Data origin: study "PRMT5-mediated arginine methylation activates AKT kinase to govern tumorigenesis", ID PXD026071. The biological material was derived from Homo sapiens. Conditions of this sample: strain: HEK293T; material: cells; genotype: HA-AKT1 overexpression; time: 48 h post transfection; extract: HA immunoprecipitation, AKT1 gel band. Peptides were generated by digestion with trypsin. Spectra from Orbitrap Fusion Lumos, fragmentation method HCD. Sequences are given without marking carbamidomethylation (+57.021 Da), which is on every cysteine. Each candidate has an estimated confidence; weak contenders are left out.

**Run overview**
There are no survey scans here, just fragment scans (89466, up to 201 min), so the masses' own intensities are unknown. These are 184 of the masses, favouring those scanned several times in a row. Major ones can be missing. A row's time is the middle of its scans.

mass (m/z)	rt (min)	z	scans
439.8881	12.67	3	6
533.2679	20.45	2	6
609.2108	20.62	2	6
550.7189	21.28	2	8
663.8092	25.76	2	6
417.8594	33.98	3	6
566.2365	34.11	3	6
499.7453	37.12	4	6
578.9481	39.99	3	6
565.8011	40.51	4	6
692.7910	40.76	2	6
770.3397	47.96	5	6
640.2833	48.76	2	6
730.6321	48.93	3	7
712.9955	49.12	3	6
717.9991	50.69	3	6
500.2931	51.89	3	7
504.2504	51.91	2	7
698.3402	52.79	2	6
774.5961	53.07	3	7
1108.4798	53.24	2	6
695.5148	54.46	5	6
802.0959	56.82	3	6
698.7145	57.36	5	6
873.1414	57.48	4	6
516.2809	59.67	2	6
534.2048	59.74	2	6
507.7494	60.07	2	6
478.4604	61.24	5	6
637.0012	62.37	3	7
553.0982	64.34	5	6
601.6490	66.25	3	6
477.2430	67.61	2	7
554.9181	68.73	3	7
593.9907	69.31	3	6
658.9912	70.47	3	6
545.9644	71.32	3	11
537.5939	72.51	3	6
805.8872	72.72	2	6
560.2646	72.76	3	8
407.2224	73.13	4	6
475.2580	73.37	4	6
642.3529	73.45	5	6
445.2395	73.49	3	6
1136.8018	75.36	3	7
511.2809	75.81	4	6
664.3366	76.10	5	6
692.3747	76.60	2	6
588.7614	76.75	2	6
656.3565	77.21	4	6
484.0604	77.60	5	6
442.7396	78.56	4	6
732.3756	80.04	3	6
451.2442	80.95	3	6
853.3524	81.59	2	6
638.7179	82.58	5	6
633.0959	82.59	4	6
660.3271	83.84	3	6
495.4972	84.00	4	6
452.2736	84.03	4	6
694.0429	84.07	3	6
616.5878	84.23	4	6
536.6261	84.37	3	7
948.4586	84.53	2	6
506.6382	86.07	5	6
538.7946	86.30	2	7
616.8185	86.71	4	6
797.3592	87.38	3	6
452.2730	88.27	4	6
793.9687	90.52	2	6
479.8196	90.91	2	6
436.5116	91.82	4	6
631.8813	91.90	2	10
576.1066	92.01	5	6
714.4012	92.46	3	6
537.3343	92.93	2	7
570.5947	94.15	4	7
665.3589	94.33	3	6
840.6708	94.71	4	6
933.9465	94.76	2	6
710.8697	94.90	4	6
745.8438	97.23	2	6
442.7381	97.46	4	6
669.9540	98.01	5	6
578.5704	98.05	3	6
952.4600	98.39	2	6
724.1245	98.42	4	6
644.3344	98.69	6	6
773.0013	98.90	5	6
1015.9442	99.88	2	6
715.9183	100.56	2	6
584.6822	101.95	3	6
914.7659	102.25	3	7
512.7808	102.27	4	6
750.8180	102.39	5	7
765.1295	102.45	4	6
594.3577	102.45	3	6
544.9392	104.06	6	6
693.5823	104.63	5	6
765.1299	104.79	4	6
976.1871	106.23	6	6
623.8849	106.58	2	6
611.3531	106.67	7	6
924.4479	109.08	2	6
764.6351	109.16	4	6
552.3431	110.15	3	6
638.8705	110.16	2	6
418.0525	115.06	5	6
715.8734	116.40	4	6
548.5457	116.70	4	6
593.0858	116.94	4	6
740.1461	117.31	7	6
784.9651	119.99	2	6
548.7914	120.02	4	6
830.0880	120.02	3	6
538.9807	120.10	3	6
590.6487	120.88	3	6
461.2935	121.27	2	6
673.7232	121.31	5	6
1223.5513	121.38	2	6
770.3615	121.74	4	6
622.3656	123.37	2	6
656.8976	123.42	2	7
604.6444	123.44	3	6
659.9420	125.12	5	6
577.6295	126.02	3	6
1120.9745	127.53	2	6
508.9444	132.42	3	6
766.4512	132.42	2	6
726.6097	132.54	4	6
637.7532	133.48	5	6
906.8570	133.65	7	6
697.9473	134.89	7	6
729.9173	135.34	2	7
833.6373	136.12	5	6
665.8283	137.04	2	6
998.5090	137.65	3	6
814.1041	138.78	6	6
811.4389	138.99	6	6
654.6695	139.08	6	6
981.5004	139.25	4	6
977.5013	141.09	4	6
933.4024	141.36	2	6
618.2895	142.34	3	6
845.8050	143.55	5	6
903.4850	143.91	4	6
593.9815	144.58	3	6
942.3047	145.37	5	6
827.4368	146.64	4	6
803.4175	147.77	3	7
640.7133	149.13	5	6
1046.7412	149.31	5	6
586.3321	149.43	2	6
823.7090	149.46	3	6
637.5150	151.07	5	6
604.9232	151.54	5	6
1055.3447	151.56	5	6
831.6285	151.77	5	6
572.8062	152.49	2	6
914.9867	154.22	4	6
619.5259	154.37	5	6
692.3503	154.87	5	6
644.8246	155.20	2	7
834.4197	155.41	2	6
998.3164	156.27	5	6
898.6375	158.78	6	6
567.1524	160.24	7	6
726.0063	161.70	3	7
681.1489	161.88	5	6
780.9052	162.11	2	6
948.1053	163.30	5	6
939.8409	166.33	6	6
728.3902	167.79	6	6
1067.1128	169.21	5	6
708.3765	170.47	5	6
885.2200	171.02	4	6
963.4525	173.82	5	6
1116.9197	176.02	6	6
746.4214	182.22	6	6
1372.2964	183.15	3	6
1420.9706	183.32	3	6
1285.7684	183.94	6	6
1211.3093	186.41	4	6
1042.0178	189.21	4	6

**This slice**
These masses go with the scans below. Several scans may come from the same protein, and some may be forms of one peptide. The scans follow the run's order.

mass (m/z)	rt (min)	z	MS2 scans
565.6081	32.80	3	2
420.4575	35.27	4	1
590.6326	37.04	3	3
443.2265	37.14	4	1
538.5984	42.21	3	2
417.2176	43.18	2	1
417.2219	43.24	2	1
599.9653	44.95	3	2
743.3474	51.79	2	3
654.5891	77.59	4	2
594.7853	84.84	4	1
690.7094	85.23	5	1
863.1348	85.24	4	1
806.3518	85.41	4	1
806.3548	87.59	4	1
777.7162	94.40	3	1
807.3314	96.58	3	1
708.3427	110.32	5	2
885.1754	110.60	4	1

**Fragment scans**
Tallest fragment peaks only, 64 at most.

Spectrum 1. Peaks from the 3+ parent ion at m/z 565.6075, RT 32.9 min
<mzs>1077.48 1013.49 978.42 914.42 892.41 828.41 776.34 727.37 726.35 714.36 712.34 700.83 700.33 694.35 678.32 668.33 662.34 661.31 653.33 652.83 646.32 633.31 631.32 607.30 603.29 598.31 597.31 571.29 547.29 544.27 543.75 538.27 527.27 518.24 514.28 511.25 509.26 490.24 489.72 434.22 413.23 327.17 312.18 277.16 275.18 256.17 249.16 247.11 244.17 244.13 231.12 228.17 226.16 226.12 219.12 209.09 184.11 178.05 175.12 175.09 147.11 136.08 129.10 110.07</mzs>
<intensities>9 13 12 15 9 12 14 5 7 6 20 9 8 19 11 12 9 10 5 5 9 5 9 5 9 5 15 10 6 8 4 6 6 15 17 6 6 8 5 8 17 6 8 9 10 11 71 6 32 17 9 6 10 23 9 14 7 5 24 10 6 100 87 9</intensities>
Proposed peptide: DKM[+15.9949]VKVWDM[+31.9898]TTHR (55%) or DKM[+15.9949]VKVW[+31.9898]DMTTHR (30%)
Same sequence; the site is what is uncertain.
Fragment matches, assuming the first: {"immonium H": 110.07, "y1": 175.12, "b2-H2O": 226.12, "b2": 244.13, "y2": 312.18, "b3-CH4SO": 327.17, "y3": 413.23, "y7++": 489.72, "b4": 490.24, "y4": 514.28, "y12+++": 527.27, "prec-CH4SO+++": 544.27, "y9++": 603.29, "y10++": 652.83, "y10++ isotope": 653.33, "y11-CH4SO++": 694.35, "y11++": 726.35, "y7": 978.42, "y8": 1077.48}

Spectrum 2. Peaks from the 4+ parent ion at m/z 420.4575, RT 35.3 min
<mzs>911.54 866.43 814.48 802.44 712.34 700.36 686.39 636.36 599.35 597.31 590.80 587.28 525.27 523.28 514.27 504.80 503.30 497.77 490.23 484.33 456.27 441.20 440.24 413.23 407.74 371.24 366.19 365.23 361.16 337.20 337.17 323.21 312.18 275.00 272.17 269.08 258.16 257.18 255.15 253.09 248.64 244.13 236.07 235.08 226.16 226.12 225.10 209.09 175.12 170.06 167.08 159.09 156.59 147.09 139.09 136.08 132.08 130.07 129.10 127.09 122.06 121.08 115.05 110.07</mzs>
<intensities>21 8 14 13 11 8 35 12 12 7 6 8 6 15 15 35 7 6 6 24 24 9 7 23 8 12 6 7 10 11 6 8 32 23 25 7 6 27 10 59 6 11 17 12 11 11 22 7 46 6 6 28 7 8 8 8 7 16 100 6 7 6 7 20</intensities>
Proposed peptide: DKM[+15.9949]VKVWDM[+15.9949]TTHR (98%)
Fragment matches: {"immonium H": 110.07, "y2++": 156.59, "immonium W": 159.09, "y1": 175.12, "b2-H2O": 226.12, "b2": 244.13, "y4-H2O++": 248.64, "y2": 312.18, "y3": 413.23, "b4": 490.23, "y4": 514.27, "y5-CH4SO": 597.31}

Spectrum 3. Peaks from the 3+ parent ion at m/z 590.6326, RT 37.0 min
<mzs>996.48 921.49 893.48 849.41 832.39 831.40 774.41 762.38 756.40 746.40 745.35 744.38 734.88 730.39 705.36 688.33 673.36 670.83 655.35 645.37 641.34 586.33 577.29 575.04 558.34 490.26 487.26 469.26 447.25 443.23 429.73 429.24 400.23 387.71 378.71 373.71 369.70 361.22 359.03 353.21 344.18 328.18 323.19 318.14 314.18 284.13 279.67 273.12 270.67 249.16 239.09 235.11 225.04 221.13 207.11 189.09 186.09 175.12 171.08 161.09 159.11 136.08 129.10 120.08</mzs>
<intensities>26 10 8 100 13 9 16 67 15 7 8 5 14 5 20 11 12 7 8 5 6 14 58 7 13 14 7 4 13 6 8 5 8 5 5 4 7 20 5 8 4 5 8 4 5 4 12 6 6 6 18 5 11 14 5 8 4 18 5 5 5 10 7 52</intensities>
Proposed peptide: RKDSVSTFSGQSESVR (99%)
Fragment matches: {"immonium F": 120.08, "internal-ST-CO": 161.09, "internal-ST-H2O": 171.08, "y1": 175.12, "internal-GQ": 186.09, "internal-ST": 189.09, "internal-FS-CO": 207.11, "internal-FS": 235.11, "internal-SGQ": 273.12, "b6-H2O++": 328.18, "y6-H2O++": 344.18, "y3": 361.22, "b7-H2O++": 378.71, "b7++": 387.71, "b3": 400.23, "b4-H2O": 469.26, "b4": 487.26, "y4": 490.26, "a5": 558.34, "y5": 577.29, "b5": 586.33, "b6-H2O": 655.35, "b6": 673.36, "y6-NH3": 688.33, "y6": 705.36, "y7-NH3": 745.35, "b7-H2O": 756.40, "y7": 762.38, "b7": 774.41, "y8-H2O": 831.40, "y8-NH3": 832.39, "y8": 849.41, "a8": 893.48, "b8": 921.49, "y9": 996.48}

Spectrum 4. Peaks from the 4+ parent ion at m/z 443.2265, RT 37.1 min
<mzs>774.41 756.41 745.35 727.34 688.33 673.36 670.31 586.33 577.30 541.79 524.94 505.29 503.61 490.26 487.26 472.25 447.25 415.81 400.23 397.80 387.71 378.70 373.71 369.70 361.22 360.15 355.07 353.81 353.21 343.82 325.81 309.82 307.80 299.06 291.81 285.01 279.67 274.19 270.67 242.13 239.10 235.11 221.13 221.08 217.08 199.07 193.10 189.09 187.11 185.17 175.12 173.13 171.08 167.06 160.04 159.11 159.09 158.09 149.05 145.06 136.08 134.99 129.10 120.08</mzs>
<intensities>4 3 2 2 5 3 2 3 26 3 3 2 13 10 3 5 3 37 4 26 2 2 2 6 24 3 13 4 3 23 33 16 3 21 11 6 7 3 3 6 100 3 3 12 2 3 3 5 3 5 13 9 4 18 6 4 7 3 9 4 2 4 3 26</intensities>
Same neutral mass as scan 3, at another charge and at about the same time. The peaks in common include scan 3's b5, b6, b7, b7++, y1, y3, y4 and y5.
Proposed peptide: RKDSVSTFSGQSESVR (99%)
Fragment matches: {"immonium F": 120.08, "y1-NH3": 158.09, "y1": 175.12, "y2": 274.19, "internal-SGQS": 360.15, "y3": 361.22, "b7-H2O++": 378.70, "b7++": 387.71, "b3": 400.23, "y4-H2O": 472.25, "b4": 487.26, "y4": 490.26, "y5": 577.30, "b5": 586.33, "b6": 673.36, "y6-NH3": 688.33, "y7-NH3": 745.35, "b7-H2O": 756.41, "b7": 774.41}

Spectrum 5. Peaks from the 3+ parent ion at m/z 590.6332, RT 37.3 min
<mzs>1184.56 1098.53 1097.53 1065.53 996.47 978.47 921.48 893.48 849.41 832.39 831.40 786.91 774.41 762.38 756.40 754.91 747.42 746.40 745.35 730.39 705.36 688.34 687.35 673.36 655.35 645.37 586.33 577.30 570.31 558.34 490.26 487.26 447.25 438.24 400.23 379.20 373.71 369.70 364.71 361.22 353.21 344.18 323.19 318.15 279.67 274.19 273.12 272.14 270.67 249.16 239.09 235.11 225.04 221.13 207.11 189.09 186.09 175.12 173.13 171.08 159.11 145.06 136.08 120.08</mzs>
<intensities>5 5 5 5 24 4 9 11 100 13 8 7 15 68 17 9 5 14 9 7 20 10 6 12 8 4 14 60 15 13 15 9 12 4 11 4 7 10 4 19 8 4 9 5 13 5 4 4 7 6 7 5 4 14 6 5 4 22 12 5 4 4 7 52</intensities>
Same neutral mass as scan 4, in a different charge state and at about the same time. Recurring here: that scan's b5, b6, b7, y1, y2, y3, y4 and y5.
Proposed peptide: RKDSVSTFSGQSESVR (99%)
Fragment matches: {"immonium F": 120.08, "internal-SG": 145.06, "internal-ST-H2O": 171.08, "y1": 175.12, "internal-GQ": 186.09, "internal-ST": 189.09, "internal-FS-CO": 207.11, "internal-FS": 235.11, "internal-SGQ": 273.12, "y2": 274.19, "y6-H2O++": 344.18, "y3": 361.22, "b3": 400.23, "b4": 487.26, "y4": 490.26, "a5": 558.34, "y5": 577.30, "b5": 586.33, "a6": 645.37, "b6-H2O": 655.35, "b6": 673.36, "y6-H2O": 687.35, "y6": 705.36, "y7-NH3": 745.35, "b7-H2O": 756.40, "y7": 762.38, "b7": 774.41, "y8-H2O": 831.40, "y8-NH3": 832.39, "y8": 849.41, "a8": 893.48, "b8": 921.48, "y9-H2O": 978.47, "y9": 996.47, "b10": 1065.53, "y10": 1097.53, "y10 isotope": 1098.53, "y11": 1184.56}

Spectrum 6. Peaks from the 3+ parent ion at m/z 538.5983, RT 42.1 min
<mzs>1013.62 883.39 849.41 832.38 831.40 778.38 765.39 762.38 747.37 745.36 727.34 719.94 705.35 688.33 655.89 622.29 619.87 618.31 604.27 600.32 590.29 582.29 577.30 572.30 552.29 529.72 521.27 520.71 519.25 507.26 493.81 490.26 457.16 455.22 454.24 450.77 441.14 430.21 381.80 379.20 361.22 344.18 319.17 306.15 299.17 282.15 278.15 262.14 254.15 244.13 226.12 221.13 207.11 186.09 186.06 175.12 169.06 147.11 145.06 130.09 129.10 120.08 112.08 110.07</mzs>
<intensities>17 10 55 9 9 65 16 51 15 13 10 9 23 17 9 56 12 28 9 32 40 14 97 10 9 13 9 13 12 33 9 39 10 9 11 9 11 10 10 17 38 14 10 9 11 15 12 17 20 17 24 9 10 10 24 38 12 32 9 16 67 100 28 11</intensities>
Against scan 3, this peptide measures about 156.10 Da lighter. Recurring here: that scan's y1, y3, y4, y5, y6, y7 and y8. Shifted by that mass: scan 3's b3 to 244.13 (b2 here), b7 to 618.31 (b6 here), b8 to 765.39 (b7 here).
Proposed peptide: KDSVSTFSGQSESVR (99%)
Fragment matches: {"immonium F": 120.08, "internal-SG": 145.06, "y1": 175.12, "internal-GQ": 186.09, "b2-H2O": 226.12, "b2": 244.13, "y6-H2O++": 344.18, "y3": 361.22, "b9++": 455.22, "y4": 490.26, "b10++": 519.25, "y5": 577.30, "b6": 618.31, "y6-NH3": 688.33, "y6": 705.35, "y7-NH3": 745.36, "b7-H2O": 747.37, "y7": 762.38, "b7": 765.39, "y8-H2O": 831.40, "y8-NH3": 832.38, "y8": 849.41}

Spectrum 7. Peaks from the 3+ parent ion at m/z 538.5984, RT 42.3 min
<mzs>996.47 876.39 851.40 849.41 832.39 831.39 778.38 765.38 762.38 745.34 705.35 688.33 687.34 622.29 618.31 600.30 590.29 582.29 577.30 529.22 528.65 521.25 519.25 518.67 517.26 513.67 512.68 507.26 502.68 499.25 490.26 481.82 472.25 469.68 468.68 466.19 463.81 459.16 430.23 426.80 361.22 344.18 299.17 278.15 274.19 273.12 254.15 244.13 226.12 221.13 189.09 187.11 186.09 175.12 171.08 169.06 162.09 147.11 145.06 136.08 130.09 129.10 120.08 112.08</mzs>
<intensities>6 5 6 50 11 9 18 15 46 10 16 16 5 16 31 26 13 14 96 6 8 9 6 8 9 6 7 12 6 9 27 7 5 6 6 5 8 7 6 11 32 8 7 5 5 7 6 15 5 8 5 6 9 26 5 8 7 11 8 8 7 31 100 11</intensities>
The same precursor as scan 6 and at about the same time. The peaks in common include scan 6's b10++, y1, y3, y4, y5, y6, y7 and y8.
Proposed peptide: KDSVSTFSGQSESVR (99%)
Fragment matches: {"immonium F": 120.08, "internal-SG": 145.06, "internal-ST-H2O": 171.08, "y1": 175.12, "internal-GQ": 186.09, "internal-SV": 187.11, "internal-ST": 189.09, "b2-H2O": 226.12, "b2": 244.13, "internal-SGQ": 273.12, "y2": 274.19, "y6-H2O++": 344.18, "y3": 361.22, "b4": 430.23, "y4-H2O": 472.25, "y4": 490.26, "b5-H2O": 499.25, "b5": 517.26, "b10++": 519.25, "y5": 577.30, "b6-H2O": 600.30, "b6": 618.31, "y6-H2O": 687.34, "y6-NH3": 688.33, "y6": 705.35, "y7-NH3": 745.34, "y7": 762.38, "b7": 765.38, "y8-H2O": 831.39, "y8-NH3": 832.39, "y8": 849.41, "y9": 996.47}

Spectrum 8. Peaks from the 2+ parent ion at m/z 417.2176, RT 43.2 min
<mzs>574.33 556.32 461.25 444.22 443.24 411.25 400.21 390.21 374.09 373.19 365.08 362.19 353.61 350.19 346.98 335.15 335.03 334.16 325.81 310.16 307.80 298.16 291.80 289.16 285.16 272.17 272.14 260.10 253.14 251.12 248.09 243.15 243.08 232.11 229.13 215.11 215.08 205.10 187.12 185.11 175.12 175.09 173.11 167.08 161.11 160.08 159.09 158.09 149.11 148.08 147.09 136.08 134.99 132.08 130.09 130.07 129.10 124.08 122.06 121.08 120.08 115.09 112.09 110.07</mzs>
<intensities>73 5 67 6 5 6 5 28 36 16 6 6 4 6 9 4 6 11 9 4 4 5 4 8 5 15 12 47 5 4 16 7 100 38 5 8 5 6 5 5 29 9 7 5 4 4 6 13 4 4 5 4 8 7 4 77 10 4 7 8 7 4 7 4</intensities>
Proposed peptide: GW[+15.9949]LATGGR (75%) or something else (25%)
Fragment matches: {"immonium R-NH3": 112.09, "y1-NH3": 158.09, "immonium W": 159.09, "y1": 175.12, "y2-NH3": 215.11, "a2": 232.11, "b2": 260.10, "y3-NH3": 272.14, "y3": 289.16, "b3": 373.19, "y4": 390.21, "y5-H2O": 443.24, "b4": 444.22, "y5": 461.25, "y6-H2O": 556.32, "y6": 574.33}

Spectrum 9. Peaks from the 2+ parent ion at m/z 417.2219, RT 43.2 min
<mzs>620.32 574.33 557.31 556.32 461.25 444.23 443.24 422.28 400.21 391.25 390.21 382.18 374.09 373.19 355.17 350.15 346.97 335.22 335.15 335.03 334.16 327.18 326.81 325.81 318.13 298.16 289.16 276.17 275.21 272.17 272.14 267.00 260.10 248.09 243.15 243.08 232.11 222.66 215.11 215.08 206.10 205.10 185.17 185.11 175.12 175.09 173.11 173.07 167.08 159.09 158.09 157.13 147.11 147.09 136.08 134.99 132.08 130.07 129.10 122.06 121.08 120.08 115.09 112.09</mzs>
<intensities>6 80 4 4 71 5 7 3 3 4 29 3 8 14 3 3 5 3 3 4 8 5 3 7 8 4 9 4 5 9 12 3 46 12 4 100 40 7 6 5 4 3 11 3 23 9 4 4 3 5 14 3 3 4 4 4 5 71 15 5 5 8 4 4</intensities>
Proposed peptide: GW[+15.9949]LATGGR (40%) or something else (60%)
Fragment matches: {"immonium R-NH3": 112.09, "y1-NH3": 158.09, "immonium W": 159.09, "y1": 175.12, "y2-NH3": 215.11, "a2": 232.11, "b2": 260.10, "y3-NH3": 272.14, "y3": 289.16, "b3-H2O": 355.17, "b3": 373.19, "y4": 390.21, "y5-H2O": 443.24, "b4": 444.23, "y5": 461.25, "y6-H2O": 556.32, "y6": 574.33}

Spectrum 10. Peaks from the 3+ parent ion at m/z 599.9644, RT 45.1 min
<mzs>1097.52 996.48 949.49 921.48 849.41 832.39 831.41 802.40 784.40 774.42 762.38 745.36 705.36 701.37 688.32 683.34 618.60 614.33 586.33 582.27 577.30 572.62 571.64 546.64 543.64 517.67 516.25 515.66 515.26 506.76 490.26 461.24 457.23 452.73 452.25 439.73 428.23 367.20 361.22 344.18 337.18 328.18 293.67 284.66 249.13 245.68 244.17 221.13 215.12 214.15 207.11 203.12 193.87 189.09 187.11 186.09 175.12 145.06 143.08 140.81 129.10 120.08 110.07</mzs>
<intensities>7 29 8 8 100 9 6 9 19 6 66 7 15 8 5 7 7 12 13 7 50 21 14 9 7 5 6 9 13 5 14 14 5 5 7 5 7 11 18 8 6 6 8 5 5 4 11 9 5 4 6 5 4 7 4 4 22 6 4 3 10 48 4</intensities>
Compared with scan 5, the neutral mass is about 27.99 Da heavier. Shared peaks include scan 5's y3, y4, y5, y6, y7, y8, y9 and y10. Shifted by that mass: scan 5's b3 to 428.23, b4 to 515.26, b5 to 614.33, b6 to 701.37, b7 to 802.40.
Proposed peptide: RK[+27.9949]DSVSTFSGQSESVR (85%) or [+27.9949]-RKDSVSTFSGQSESVR (5%)
Same sequence; the site is what is uncertain.
Fragment matches, assuming the first: {"immonium F": 120.08, "internal-SG": 145.06, "y1": 175.12, "internal-GQ": 186.09, "internal-SV": 187.11, "internal-ST": 189.09, "b4-H2O++": 249.13, "y3": 361.22, "b3": 428.23, "y4": 490.26, "b4": 515.26, "y5": 577.30, "a5": 586.33, "b5": 614.33, "b6-H2O": 683.34, "y6-NH3": 688.32, "b6": 701.37, "y6": 705.36, "y7-NH3": 745.36, "y7": 762.38, "b7-H2O": 784.40, "b7": 802.40, "y8-H2O": 831.41, "y8-NH3": 832.39, "y8": 849.41, "a8": 921.48, "b8": 949.49, "y9": 996.48, "y10": 1097.52}

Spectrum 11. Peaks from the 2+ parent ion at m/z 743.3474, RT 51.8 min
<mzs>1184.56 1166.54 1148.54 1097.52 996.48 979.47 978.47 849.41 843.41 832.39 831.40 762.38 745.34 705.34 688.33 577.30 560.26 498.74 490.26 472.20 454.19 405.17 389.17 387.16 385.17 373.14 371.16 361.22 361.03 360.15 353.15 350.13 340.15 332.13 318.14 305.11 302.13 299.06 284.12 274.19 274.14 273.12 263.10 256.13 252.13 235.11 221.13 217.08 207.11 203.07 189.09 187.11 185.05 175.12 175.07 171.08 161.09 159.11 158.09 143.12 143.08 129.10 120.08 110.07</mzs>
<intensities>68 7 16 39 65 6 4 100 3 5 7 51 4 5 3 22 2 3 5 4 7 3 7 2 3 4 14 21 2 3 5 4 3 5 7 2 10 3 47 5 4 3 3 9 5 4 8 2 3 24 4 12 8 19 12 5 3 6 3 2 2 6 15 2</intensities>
Relative to scan 6, this peptide measures about 128.09 Da lighter. The peaks in common include that scan's y1, y3, y4, y5, y6, y7 and y8.
Proposed peptide: DSVSTFSGQSESVR (99%)
Fragment matches: {"immonium F": 120.08, "y1-NH3": 158.09, "internal-SV-CO": 159.11, "internal-ST-CO": 161.09, "internal-ST-H2O": 171.08, "a2": 175.07, "y1": 175.12, "b2-H2O": 185.05, "internal-SV": 187.11, "internal-ST": 189.09, "b2": 203.07, "internal-FS-CO": 207.11, "internal-FS": 235.11, "internal-SGQ": 273.12, "a3": 274.14, "y2": 274.19, "b3-H2O": 284.12, "b3": 302.13, "internal-SGQS": 360.15, "y3": 361.22, "b4-H2O": 371.16, "b4": 389.17, "b5-H2O": 472.20, "y4": 490.26, "y9++": 498.74, "y5-NH3": 560.26, "y5": 577.30, "y6-NH3": 688.33, "y6": 705.34, "y7-NH3": 745.34, "y7": 762.38, "y8-H2O": 831.40, "y8-NH3": 832.39, "y8": 849.41, "y9-H2O": 978.47, "y9": 996.48, "y10": 1097.52, "y11-H2O": 1166.54, "y11": 1184.56}

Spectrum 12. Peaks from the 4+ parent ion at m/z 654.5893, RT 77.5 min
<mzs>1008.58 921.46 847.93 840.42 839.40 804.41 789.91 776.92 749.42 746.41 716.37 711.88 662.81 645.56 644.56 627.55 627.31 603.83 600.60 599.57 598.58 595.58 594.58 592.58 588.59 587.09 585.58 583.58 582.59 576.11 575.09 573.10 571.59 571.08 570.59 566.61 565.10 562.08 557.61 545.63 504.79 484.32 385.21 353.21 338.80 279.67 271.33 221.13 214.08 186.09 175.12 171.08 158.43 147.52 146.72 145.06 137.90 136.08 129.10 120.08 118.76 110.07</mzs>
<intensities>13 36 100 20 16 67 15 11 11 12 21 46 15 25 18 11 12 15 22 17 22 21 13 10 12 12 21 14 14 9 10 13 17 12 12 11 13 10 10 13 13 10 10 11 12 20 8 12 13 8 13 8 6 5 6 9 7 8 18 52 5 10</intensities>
Proposed peptide: RKDSVSTFSGQSESVRDVQFSIR (90%)
Fragment matches: {"immonium F": 120.08, "y1": 175.12, "y10++": 603.83, "y12++": 711.88, "y14++": 804.41, "y15++": 847.93}

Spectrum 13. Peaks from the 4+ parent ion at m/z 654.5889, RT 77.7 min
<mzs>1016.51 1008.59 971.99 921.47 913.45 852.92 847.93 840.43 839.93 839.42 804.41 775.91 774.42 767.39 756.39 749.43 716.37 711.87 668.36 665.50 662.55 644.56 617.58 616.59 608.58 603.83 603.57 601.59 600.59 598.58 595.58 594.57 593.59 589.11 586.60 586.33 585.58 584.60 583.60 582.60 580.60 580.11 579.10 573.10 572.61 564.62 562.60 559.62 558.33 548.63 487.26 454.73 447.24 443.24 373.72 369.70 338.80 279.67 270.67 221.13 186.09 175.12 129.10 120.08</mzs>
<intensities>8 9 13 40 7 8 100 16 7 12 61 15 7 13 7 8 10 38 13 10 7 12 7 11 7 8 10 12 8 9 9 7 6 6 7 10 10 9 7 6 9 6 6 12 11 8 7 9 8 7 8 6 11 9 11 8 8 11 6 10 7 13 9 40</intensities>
Same precursor as scan 12 and at about the same time. Shared peaks include that scan's y1, y10++, y12++, y14++ and y15++.
Proposed peptide: RKDSVSTFSGQSESVRDVQFSIR (99%)
Fragment matches: {"immonium F": 120.08, "y1": 175.12, "internal-GQ": 186.09, "b4": 487.26, "b5": 586.33, "y10++": 603.83, "y11++": 668.36, "y12++": 711.87, "y6": 749.43, "y13-NH3++": 767.39, "b7": 774.42, "y13++": 775.91, "y14++": 804.41, "y15-NH3++": 839.42, "y15++": 847.93, "y17++": 971.99}

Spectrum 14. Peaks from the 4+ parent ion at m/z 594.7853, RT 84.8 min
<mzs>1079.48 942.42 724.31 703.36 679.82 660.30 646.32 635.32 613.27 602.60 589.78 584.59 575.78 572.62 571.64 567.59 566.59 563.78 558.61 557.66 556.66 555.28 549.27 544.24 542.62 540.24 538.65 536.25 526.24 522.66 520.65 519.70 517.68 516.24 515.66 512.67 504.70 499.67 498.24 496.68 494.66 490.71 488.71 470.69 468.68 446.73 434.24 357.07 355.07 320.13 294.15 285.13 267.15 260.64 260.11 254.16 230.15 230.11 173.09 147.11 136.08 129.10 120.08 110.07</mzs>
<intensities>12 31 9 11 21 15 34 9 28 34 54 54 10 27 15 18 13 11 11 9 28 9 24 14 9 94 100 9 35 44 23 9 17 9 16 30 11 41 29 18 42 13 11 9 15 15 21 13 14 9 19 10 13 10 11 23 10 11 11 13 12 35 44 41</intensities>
Proposed peptide: VCFHPTEAHVLLSGSQDGFM[+15.9949]K (99%)
Fragment matches: {"immonium H": 110.07, "immonium F": 120.08, "y1-H2O": 129.10, "y1": 147.11, "y2-CH4SO": 230.15, "b2": 260.11, "y2": 294.15, "internal-DGF": 320.13, "y4-CH4SO": 434.24, "y4": 498.24, "a4": 516.24, "b9++": 540.24, "b4": 544.24, "y5-CH4SO": 549.27, "b10++": 589.78, "y5": 613.27, "internal-PTEAHV": 635.32, "b11++": 646.32, "b8": 942.42, "b9": 1079.48}

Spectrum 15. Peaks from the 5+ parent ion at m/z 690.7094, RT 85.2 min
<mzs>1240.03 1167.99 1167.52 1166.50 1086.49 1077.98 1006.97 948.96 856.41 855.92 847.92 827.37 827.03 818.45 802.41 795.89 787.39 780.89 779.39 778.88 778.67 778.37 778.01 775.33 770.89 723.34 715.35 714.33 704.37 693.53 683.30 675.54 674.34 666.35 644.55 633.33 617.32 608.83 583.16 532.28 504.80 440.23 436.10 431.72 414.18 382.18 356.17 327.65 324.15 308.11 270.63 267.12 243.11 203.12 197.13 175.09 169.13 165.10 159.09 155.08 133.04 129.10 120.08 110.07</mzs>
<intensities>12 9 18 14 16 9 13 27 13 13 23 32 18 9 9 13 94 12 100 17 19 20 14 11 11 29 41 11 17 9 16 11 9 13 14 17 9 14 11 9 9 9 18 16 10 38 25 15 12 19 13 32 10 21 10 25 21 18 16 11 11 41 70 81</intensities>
Proposed peptide: M[+15.9949]FTAHNGPVFCCDW[+15.9949]HPEDRGWLATGGRDK (30%) or M[+15.9949]FTAHNGPVFCCDWHPEDRGW[+15.9949]LATGGRDK (5%) or something else (65%)
Same sequence; the site is what is uncertain.
Fragment matches, assuming the first: {"immonium H": 110.07, "immonium F": 120.08, "y1-H2O": 129.10, "immonium C(cam)": 133.04, "y4+++": 159.09, "a2": 267.12, "internal-CCD": 436.10, "y5": 532.28, "internal-FCCD": 583.16, "y11++": 608.83, "y6": 633.33, "y12++": 666.35, "y7": 704.37, "y14-NH3++": 770.89, "b7": 775.33, "y19+++": 778.01, "y14++": 779.39, "y20+++": 827.03, "y20+++ isotope": 827.37, "y15++": 847.92, "y16++": 948.96, "y18-NH3++": 1077.98, "y18++": 1086.49, "y19++": 1166.50, "y20++": 1240.03}

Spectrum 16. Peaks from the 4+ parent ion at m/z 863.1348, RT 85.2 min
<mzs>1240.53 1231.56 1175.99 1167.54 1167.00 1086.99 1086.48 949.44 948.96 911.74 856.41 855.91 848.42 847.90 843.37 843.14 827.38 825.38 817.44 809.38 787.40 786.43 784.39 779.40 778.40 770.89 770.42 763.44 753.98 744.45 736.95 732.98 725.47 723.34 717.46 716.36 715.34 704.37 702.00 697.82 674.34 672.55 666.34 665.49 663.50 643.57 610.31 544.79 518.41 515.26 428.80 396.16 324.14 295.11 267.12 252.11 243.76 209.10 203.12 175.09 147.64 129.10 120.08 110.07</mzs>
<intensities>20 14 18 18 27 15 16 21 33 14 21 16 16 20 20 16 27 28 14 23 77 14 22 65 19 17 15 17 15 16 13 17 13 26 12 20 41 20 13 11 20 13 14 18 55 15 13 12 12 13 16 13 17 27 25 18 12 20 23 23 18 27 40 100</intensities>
Proposed peptide: M[+15.9949]FTAHNGPVFCCDWHPEDRGW[+15.9949]LATGGRDK (30%) or something else (70%)
Fragment matches: {"immonium H": 110.07, "immonium F": 120.08, "y1-H2O": 129.10, "a2": 267.12, "b2": 295.11, "b3": 396.16, "y5-NH3": 515.26, "y12++": 674.34, "y7": 704.37, "y14++": 787.40, "y8": 817.44, "y15++": 855.91, "y15++ isotope": 856.41, "y16++": 948.96, "y18++": 1086.48}

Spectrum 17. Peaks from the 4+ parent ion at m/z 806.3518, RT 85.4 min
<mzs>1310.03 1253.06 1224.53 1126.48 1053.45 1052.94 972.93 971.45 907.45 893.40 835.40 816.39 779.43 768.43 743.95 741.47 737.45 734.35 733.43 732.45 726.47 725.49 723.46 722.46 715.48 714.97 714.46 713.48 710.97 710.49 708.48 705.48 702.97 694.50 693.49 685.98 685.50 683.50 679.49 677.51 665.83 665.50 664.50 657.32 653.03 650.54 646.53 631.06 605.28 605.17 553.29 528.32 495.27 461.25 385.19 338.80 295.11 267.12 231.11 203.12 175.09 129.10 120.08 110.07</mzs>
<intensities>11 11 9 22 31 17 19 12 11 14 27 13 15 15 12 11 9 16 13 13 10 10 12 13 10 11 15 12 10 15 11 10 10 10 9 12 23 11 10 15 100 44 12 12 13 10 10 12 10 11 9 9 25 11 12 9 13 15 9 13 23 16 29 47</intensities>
Proposed peptide: M[+15.9949]FTAHNGPVFCCDWHPEDRGW[+31.9898]LATGGR (20%) or M[+15.9949]FTAHNGPVFCCDW[+31.9898]HPEDRGWLATGGR (20%) or something else (60%)
Same sequence; the site is what is uncertain.
Fragment matches, assuming the first: {"immonium H": 110.07, "immonium F": 120.08, "a2": 267.12, "b2": 295.11, "y5": 461.25, "y14++": 835.40, "b9-CH4SO": 907.45, "b9": 971.45, "y16++": 972.93, "y17++": 1052.94, "y17++ isotope": 1053.45, "y18++": 1126.48, "y20++": 1224.53, "y21++": 1253.06}

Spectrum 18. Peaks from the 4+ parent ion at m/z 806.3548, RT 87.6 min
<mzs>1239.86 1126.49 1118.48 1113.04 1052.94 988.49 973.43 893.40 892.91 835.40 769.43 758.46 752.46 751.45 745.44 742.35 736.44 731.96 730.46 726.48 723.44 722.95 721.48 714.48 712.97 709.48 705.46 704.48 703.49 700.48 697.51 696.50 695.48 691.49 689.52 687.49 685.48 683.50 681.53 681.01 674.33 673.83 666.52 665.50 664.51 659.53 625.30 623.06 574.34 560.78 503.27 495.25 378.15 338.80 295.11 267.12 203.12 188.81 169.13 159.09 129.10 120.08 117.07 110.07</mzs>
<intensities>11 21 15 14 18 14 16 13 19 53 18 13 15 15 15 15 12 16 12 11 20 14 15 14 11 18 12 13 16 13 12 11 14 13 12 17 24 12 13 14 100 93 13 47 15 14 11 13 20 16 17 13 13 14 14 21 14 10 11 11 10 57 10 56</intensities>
Proposed peptide: M[+15.9949]FTAHNGPVFCCDWHPEDRGW[+31.9898]LATGGR (35%) or something else (65%)
Fragment matches: {"immonium H": 110.07, "immonium F": 120.08, "immonium W": 159.09, "a2": 267.12, "b2": 295.11, "b3-H2O": 378.15, "y13+++": 495.25, "y9++": 503.27, "y10++": 560.78, "y6": 574.34, "y11++": 625.30, "y12++": 673.83, "y12++ isotope": 674.33, "y13++": 742.35, "y14++": 835.40, "y15++": 892.91, "y9-NH3": 988.49, "y17++": 1052.94, "y18++": 1126.49}

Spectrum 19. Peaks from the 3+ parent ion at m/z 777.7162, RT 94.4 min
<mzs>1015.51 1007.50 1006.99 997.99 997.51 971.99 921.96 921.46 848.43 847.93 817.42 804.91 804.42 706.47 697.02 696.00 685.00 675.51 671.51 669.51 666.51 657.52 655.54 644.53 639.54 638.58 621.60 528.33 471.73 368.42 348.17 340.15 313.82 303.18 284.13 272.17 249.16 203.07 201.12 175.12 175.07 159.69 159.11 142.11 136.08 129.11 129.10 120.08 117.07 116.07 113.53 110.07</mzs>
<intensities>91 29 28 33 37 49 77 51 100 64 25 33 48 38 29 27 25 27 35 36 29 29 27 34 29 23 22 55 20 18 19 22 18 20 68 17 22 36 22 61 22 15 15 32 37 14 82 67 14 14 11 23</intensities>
Compared with scan 13, this peptide measures about 284.20 Da lighter. Recurring here: scan 13's y1, y14++, y15++ and y17++. Shifted by that mass: that scan's b4 to 203.07 (b2 here).
Proposed peptide: DSVSTFSGQSESVRDVQFSIR (90%)
Fragment matches: {"immonium F": 120.08, "immonium R": 129.11, "a2": 175.07, "y1": 175.12, "b2": 203.07, "b3-H2O": 284.13, "y14++": 804.42, "y15++": 847.93, "y15++ isotope": 848.43, "y16++": 921.46, "y16++ isotope": 921.96, "y17++": 971.99, "y18-NH3++": 1006.99, "y18++": 1015.51}

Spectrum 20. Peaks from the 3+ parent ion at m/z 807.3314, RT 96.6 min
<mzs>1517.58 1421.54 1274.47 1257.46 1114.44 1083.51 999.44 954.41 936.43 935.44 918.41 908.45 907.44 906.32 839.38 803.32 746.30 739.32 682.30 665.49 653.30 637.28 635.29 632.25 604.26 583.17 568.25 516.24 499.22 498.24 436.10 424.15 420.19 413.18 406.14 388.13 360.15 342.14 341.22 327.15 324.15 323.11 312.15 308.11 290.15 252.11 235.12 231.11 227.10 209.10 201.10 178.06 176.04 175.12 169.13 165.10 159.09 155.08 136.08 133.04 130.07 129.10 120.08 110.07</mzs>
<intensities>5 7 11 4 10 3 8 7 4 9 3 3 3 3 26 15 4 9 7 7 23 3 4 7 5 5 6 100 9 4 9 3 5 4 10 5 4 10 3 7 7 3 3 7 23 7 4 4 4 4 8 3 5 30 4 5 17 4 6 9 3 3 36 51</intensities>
Proposed peptide: [+27.9949]-M[+15.9949]FTAHNGPVFCCDWHPEDR (90%)
Fragment matches: {"immonium H": 110.07, "immonium F": 120.08, "immonium C(cam)": 133.04, "internal-GP": 155.08, "immonium W": 159.09, "y1": 175.12, "b1": 176.04, "internal-AH": 209.10, "internal-PE": 227.10, "internal-HP": 235.12, "internal-HN": 252.11, "y2": 290.15, "internal-FC": 308.11, "b2": 323.11, "internal-WH": 324.15, "y5++": 327.15, "b3-CH4SO": 360.15, "b3-H2O": 406.14, "y6++": 420.19, "b3": 424.15, "internal-CCD": 436.10, "y4-H2O": 498.24, "y4-NH3": 499.22, "y4": 516.24, "b5-CH4SO": 568.25, "internal-FCCD": 583.17, "b5": 632.25, "y5-H2O": 635.29, "y5": 653.30, "b6-CH4SO": 682.30, "b7-CH4SO": 739.32, "b6": 746.30, "b7": 803.32, "y6": 839.38, "b9-CH4SO": 935.44, "y7": 954.41, "b9": 999.44, "y8": 1114.44, "y9-NH3": 1257.46, "y9": 1274.47, "y10": 1421.54}

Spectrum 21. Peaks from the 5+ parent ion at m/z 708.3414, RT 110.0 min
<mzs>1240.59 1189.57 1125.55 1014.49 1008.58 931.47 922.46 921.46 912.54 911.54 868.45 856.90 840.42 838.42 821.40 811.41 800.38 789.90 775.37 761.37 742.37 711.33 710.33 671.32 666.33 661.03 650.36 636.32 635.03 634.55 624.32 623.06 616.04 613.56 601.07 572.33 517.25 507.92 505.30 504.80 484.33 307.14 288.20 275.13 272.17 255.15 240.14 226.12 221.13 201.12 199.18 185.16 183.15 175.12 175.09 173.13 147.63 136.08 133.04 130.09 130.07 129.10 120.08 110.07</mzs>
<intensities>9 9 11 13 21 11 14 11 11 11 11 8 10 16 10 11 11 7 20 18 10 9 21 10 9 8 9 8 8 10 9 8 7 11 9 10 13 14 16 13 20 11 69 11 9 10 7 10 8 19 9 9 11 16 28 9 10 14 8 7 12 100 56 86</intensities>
Proposed peptide: no peptide assigned

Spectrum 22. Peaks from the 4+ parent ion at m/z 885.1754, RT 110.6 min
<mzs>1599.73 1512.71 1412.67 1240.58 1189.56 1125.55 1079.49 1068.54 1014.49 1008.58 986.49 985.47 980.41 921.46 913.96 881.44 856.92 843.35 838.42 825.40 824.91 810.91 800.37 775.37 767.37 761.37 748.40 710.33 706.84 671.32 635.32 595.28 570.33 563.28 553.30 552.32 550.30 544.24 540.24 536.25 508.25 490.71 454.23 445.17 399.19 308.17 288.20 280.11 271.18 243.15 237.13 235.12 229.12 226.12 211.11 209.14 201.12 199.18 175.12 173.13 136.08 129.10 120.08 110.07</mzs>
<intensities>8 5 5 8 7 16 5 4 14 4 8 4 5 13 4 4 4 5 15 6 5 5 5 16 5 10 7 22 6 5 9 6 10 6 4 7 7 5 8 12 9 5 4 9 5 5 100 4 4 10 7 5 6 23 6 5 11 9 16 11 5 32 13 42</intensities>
Proposed peptide: [+27.9949]-TVNKVCFHPTEAHVLLSGSQDGFM[+15.9949]KCFDLR (85%) or something else (15%)
Fragment matches: {"immonium H": 110.07, "immonium F": 120.08, "y1": 175.12, "a2": 201.12, "internal-HV-CO": 209.14, "b2-H2O": 211.11, "b2": 229.12, "internal-HP": 235.12, "internal-HV": 237.13, "internal-NK": 243.15, "y2-NH3": 271.18, "y2": 288.20, "internal-AHV": 308.17, "internal-PTEA": 399.19, "internal-CFH": 445.17, "b4-NH3": 454.23, "internal-PTEAH": 536.25, "internal-VCFH": 544.24, "y4": 550.30, "b5-H2O": 552.32, "b5-NH3": 553.30, "y9-CH4SO++": 563.28, "b5": 570.33, "y9++": 595.28, "internal-PTEAHV": 635.32, "b11++": 671.32, "b12++": 706.84, "y5": 710.33, "b13++": 775.37, "b14++": 824.91, "b14++ isotope": 825.40, "y6": 838.42, "b15++": 881.44, "y7-CH4SO": 921.46, "y7": 985.47, "y17-NH3++": 986.49, "b8": 1014.49, "y8-CH4SO": 1068.54, "y9-CH4SO": 1125.55, "y9": 1189.56, "y10-CH4SO": 1240.58, "b12": 1412.67, "y14-CH4SO": 1599.73}

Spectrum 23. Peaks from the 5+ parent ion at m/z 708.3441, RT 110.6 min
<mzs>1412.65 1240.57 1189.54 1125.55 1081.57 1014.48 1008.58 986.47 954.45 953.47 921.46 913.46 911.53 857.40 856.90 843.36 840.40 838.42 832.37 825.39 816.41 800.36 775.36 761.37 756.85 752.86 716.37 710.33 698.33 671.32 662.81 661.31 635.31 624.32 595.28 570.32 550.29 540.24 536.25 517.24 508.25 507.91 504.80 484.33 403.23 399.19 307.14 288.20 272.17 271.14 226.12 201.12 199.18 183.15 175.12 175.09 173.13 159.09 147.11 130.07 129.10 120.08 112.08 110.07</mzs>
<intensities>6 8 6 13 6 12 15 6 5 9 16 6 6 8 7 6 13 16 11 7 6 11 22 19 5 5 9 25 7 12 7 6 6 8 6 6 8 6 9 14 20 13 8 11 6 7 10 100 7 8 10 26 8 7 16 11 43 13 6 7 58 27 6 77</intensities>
Proposed peptide: [+27.9949]-TVNKVCFHPTEAHVLLSGSQDGFM[+15.9949]KCFDLR (15%) or TVNK[+27.9949]VCFHPTEAHVLLSGSQDGFM[+15.9949]KCFDLR (10%) or something else (75%)
Same sequence; the site is what is uncertain.
Fragment matches, assuming the first: {"immonium H": 110.07, "immonium F": 120.08, "y1": 175.12, "a2": 201.12, "y2": 288.20, "internal-PTEA": 399.19, "y3": 403.23, "b13+++": 517.24, "internal-PTEAH": 536.25, "y4": 550.29, "b5": 570.32, "y9++": 595.28, "internal-PTEAHV": 635.31, "b11-NH3++": 662.81, "b11++": 671.32, "b12-NH3++": 698.33, "y5": 710.33, "b13++": 775.36, "y14-CH4SO++": 800.36, "y14++": 832.37, "y6": 838.42, "y7-CH4SO": 921.46, "y17-NH3++": 986.47, "b8": 1014.48, "y9-CH4SO": 1125.55, "y9": 1189.54, "b12": 1412.65}

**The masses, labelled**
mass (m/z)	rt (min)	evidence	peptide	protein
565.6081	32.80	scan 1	DKM[+15.9949]VKVWDM[+31.9898]TTHR (site uncertain)	WDR24
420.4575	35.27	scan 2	DKM[+15.9949]VKVWDM[+15.9949]TTHR	WDR24
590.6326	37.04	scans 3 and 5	RKDSVSTFSGQSESVR	WDR24
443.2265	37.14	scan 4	RKDSVSTFSGQSESVR	WDR24
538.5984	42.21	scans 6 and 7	KDSVSTFSGQSESVR	WDR24
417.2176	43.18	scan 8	GW[+15.9949]LATGGR (uncertain)	WDR24, if the peptide is right
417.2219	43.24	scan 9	GW[+15.9949]LATGGR (only a guess)	WDR24, if the peptide is right
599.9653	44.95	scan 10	RK[+27.9949]DSVSTFSGQSESVR (site uncertain)	WDR24
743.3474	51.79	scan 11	DSVSTFSGQSESVR	WDR24
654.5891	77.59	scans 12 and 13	RKDSVSTFSGQSESVRDVQFSIR	WDR24
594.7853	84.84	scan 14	VCFHPTEAHVLLSGSQDGFM[+15.9949]K	WDR24
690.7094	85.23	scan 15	M[+15.9949]FTAHNGPVFCCDW[+15.9949]HPEDRGWLATGGRDK (only a guess)	WDR24, if the peptide is right
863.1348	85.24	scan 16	M[+15.9949]FTAHNGPVFCCDWHPEDRGW[+15.9949]LATGGRDK (only a guess)	WDR24, if the peptide is right
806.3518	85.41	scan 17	M[+15.9949]FTAHNGPVFCCDWHPEDRGW[+31.9898]LATGGR (only a guess)	WDR24, if the peptide is right
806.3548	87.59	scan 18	M[+15.9949]FTAHNGPVFCCDWHPEDRGW[+31.9898]LATGGR (only a guess)	WDR24, if the peptide is right
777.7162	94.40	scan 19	DSVSTFSGQSESVRDVQFSIR	WDR24
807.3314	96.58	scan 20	[+27.9949]-M[+15.9949]FTAHNGPVFCCDWHPEDR	WDR24
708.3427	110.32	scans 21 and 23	[+27.9949]-TVNKVCFHPTEAHVLLSGSQDGFM[+15.9949]KCFDLR (only a guess)	WDR24, if the peptide is right
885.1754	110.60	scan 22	[+27.9949]-TVNKVCFHPTEAHVLLSGSQDGFM[+15.9949]KCFDLR	WDR24

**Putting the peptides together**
- Scans 1, 2, 3, 4, 5, 6, 7, 10, 11, 12, 13, 14, 19, 20 and 22: 9 peptides of GATOR2 complex protein WDR24 (WDR24, Q96S15). These scans cover residues 122-174, 202-220 and 229-241 of its 790 residues. Scans 8, 9, 15, 16, 17, 18 and 23 may belong here too.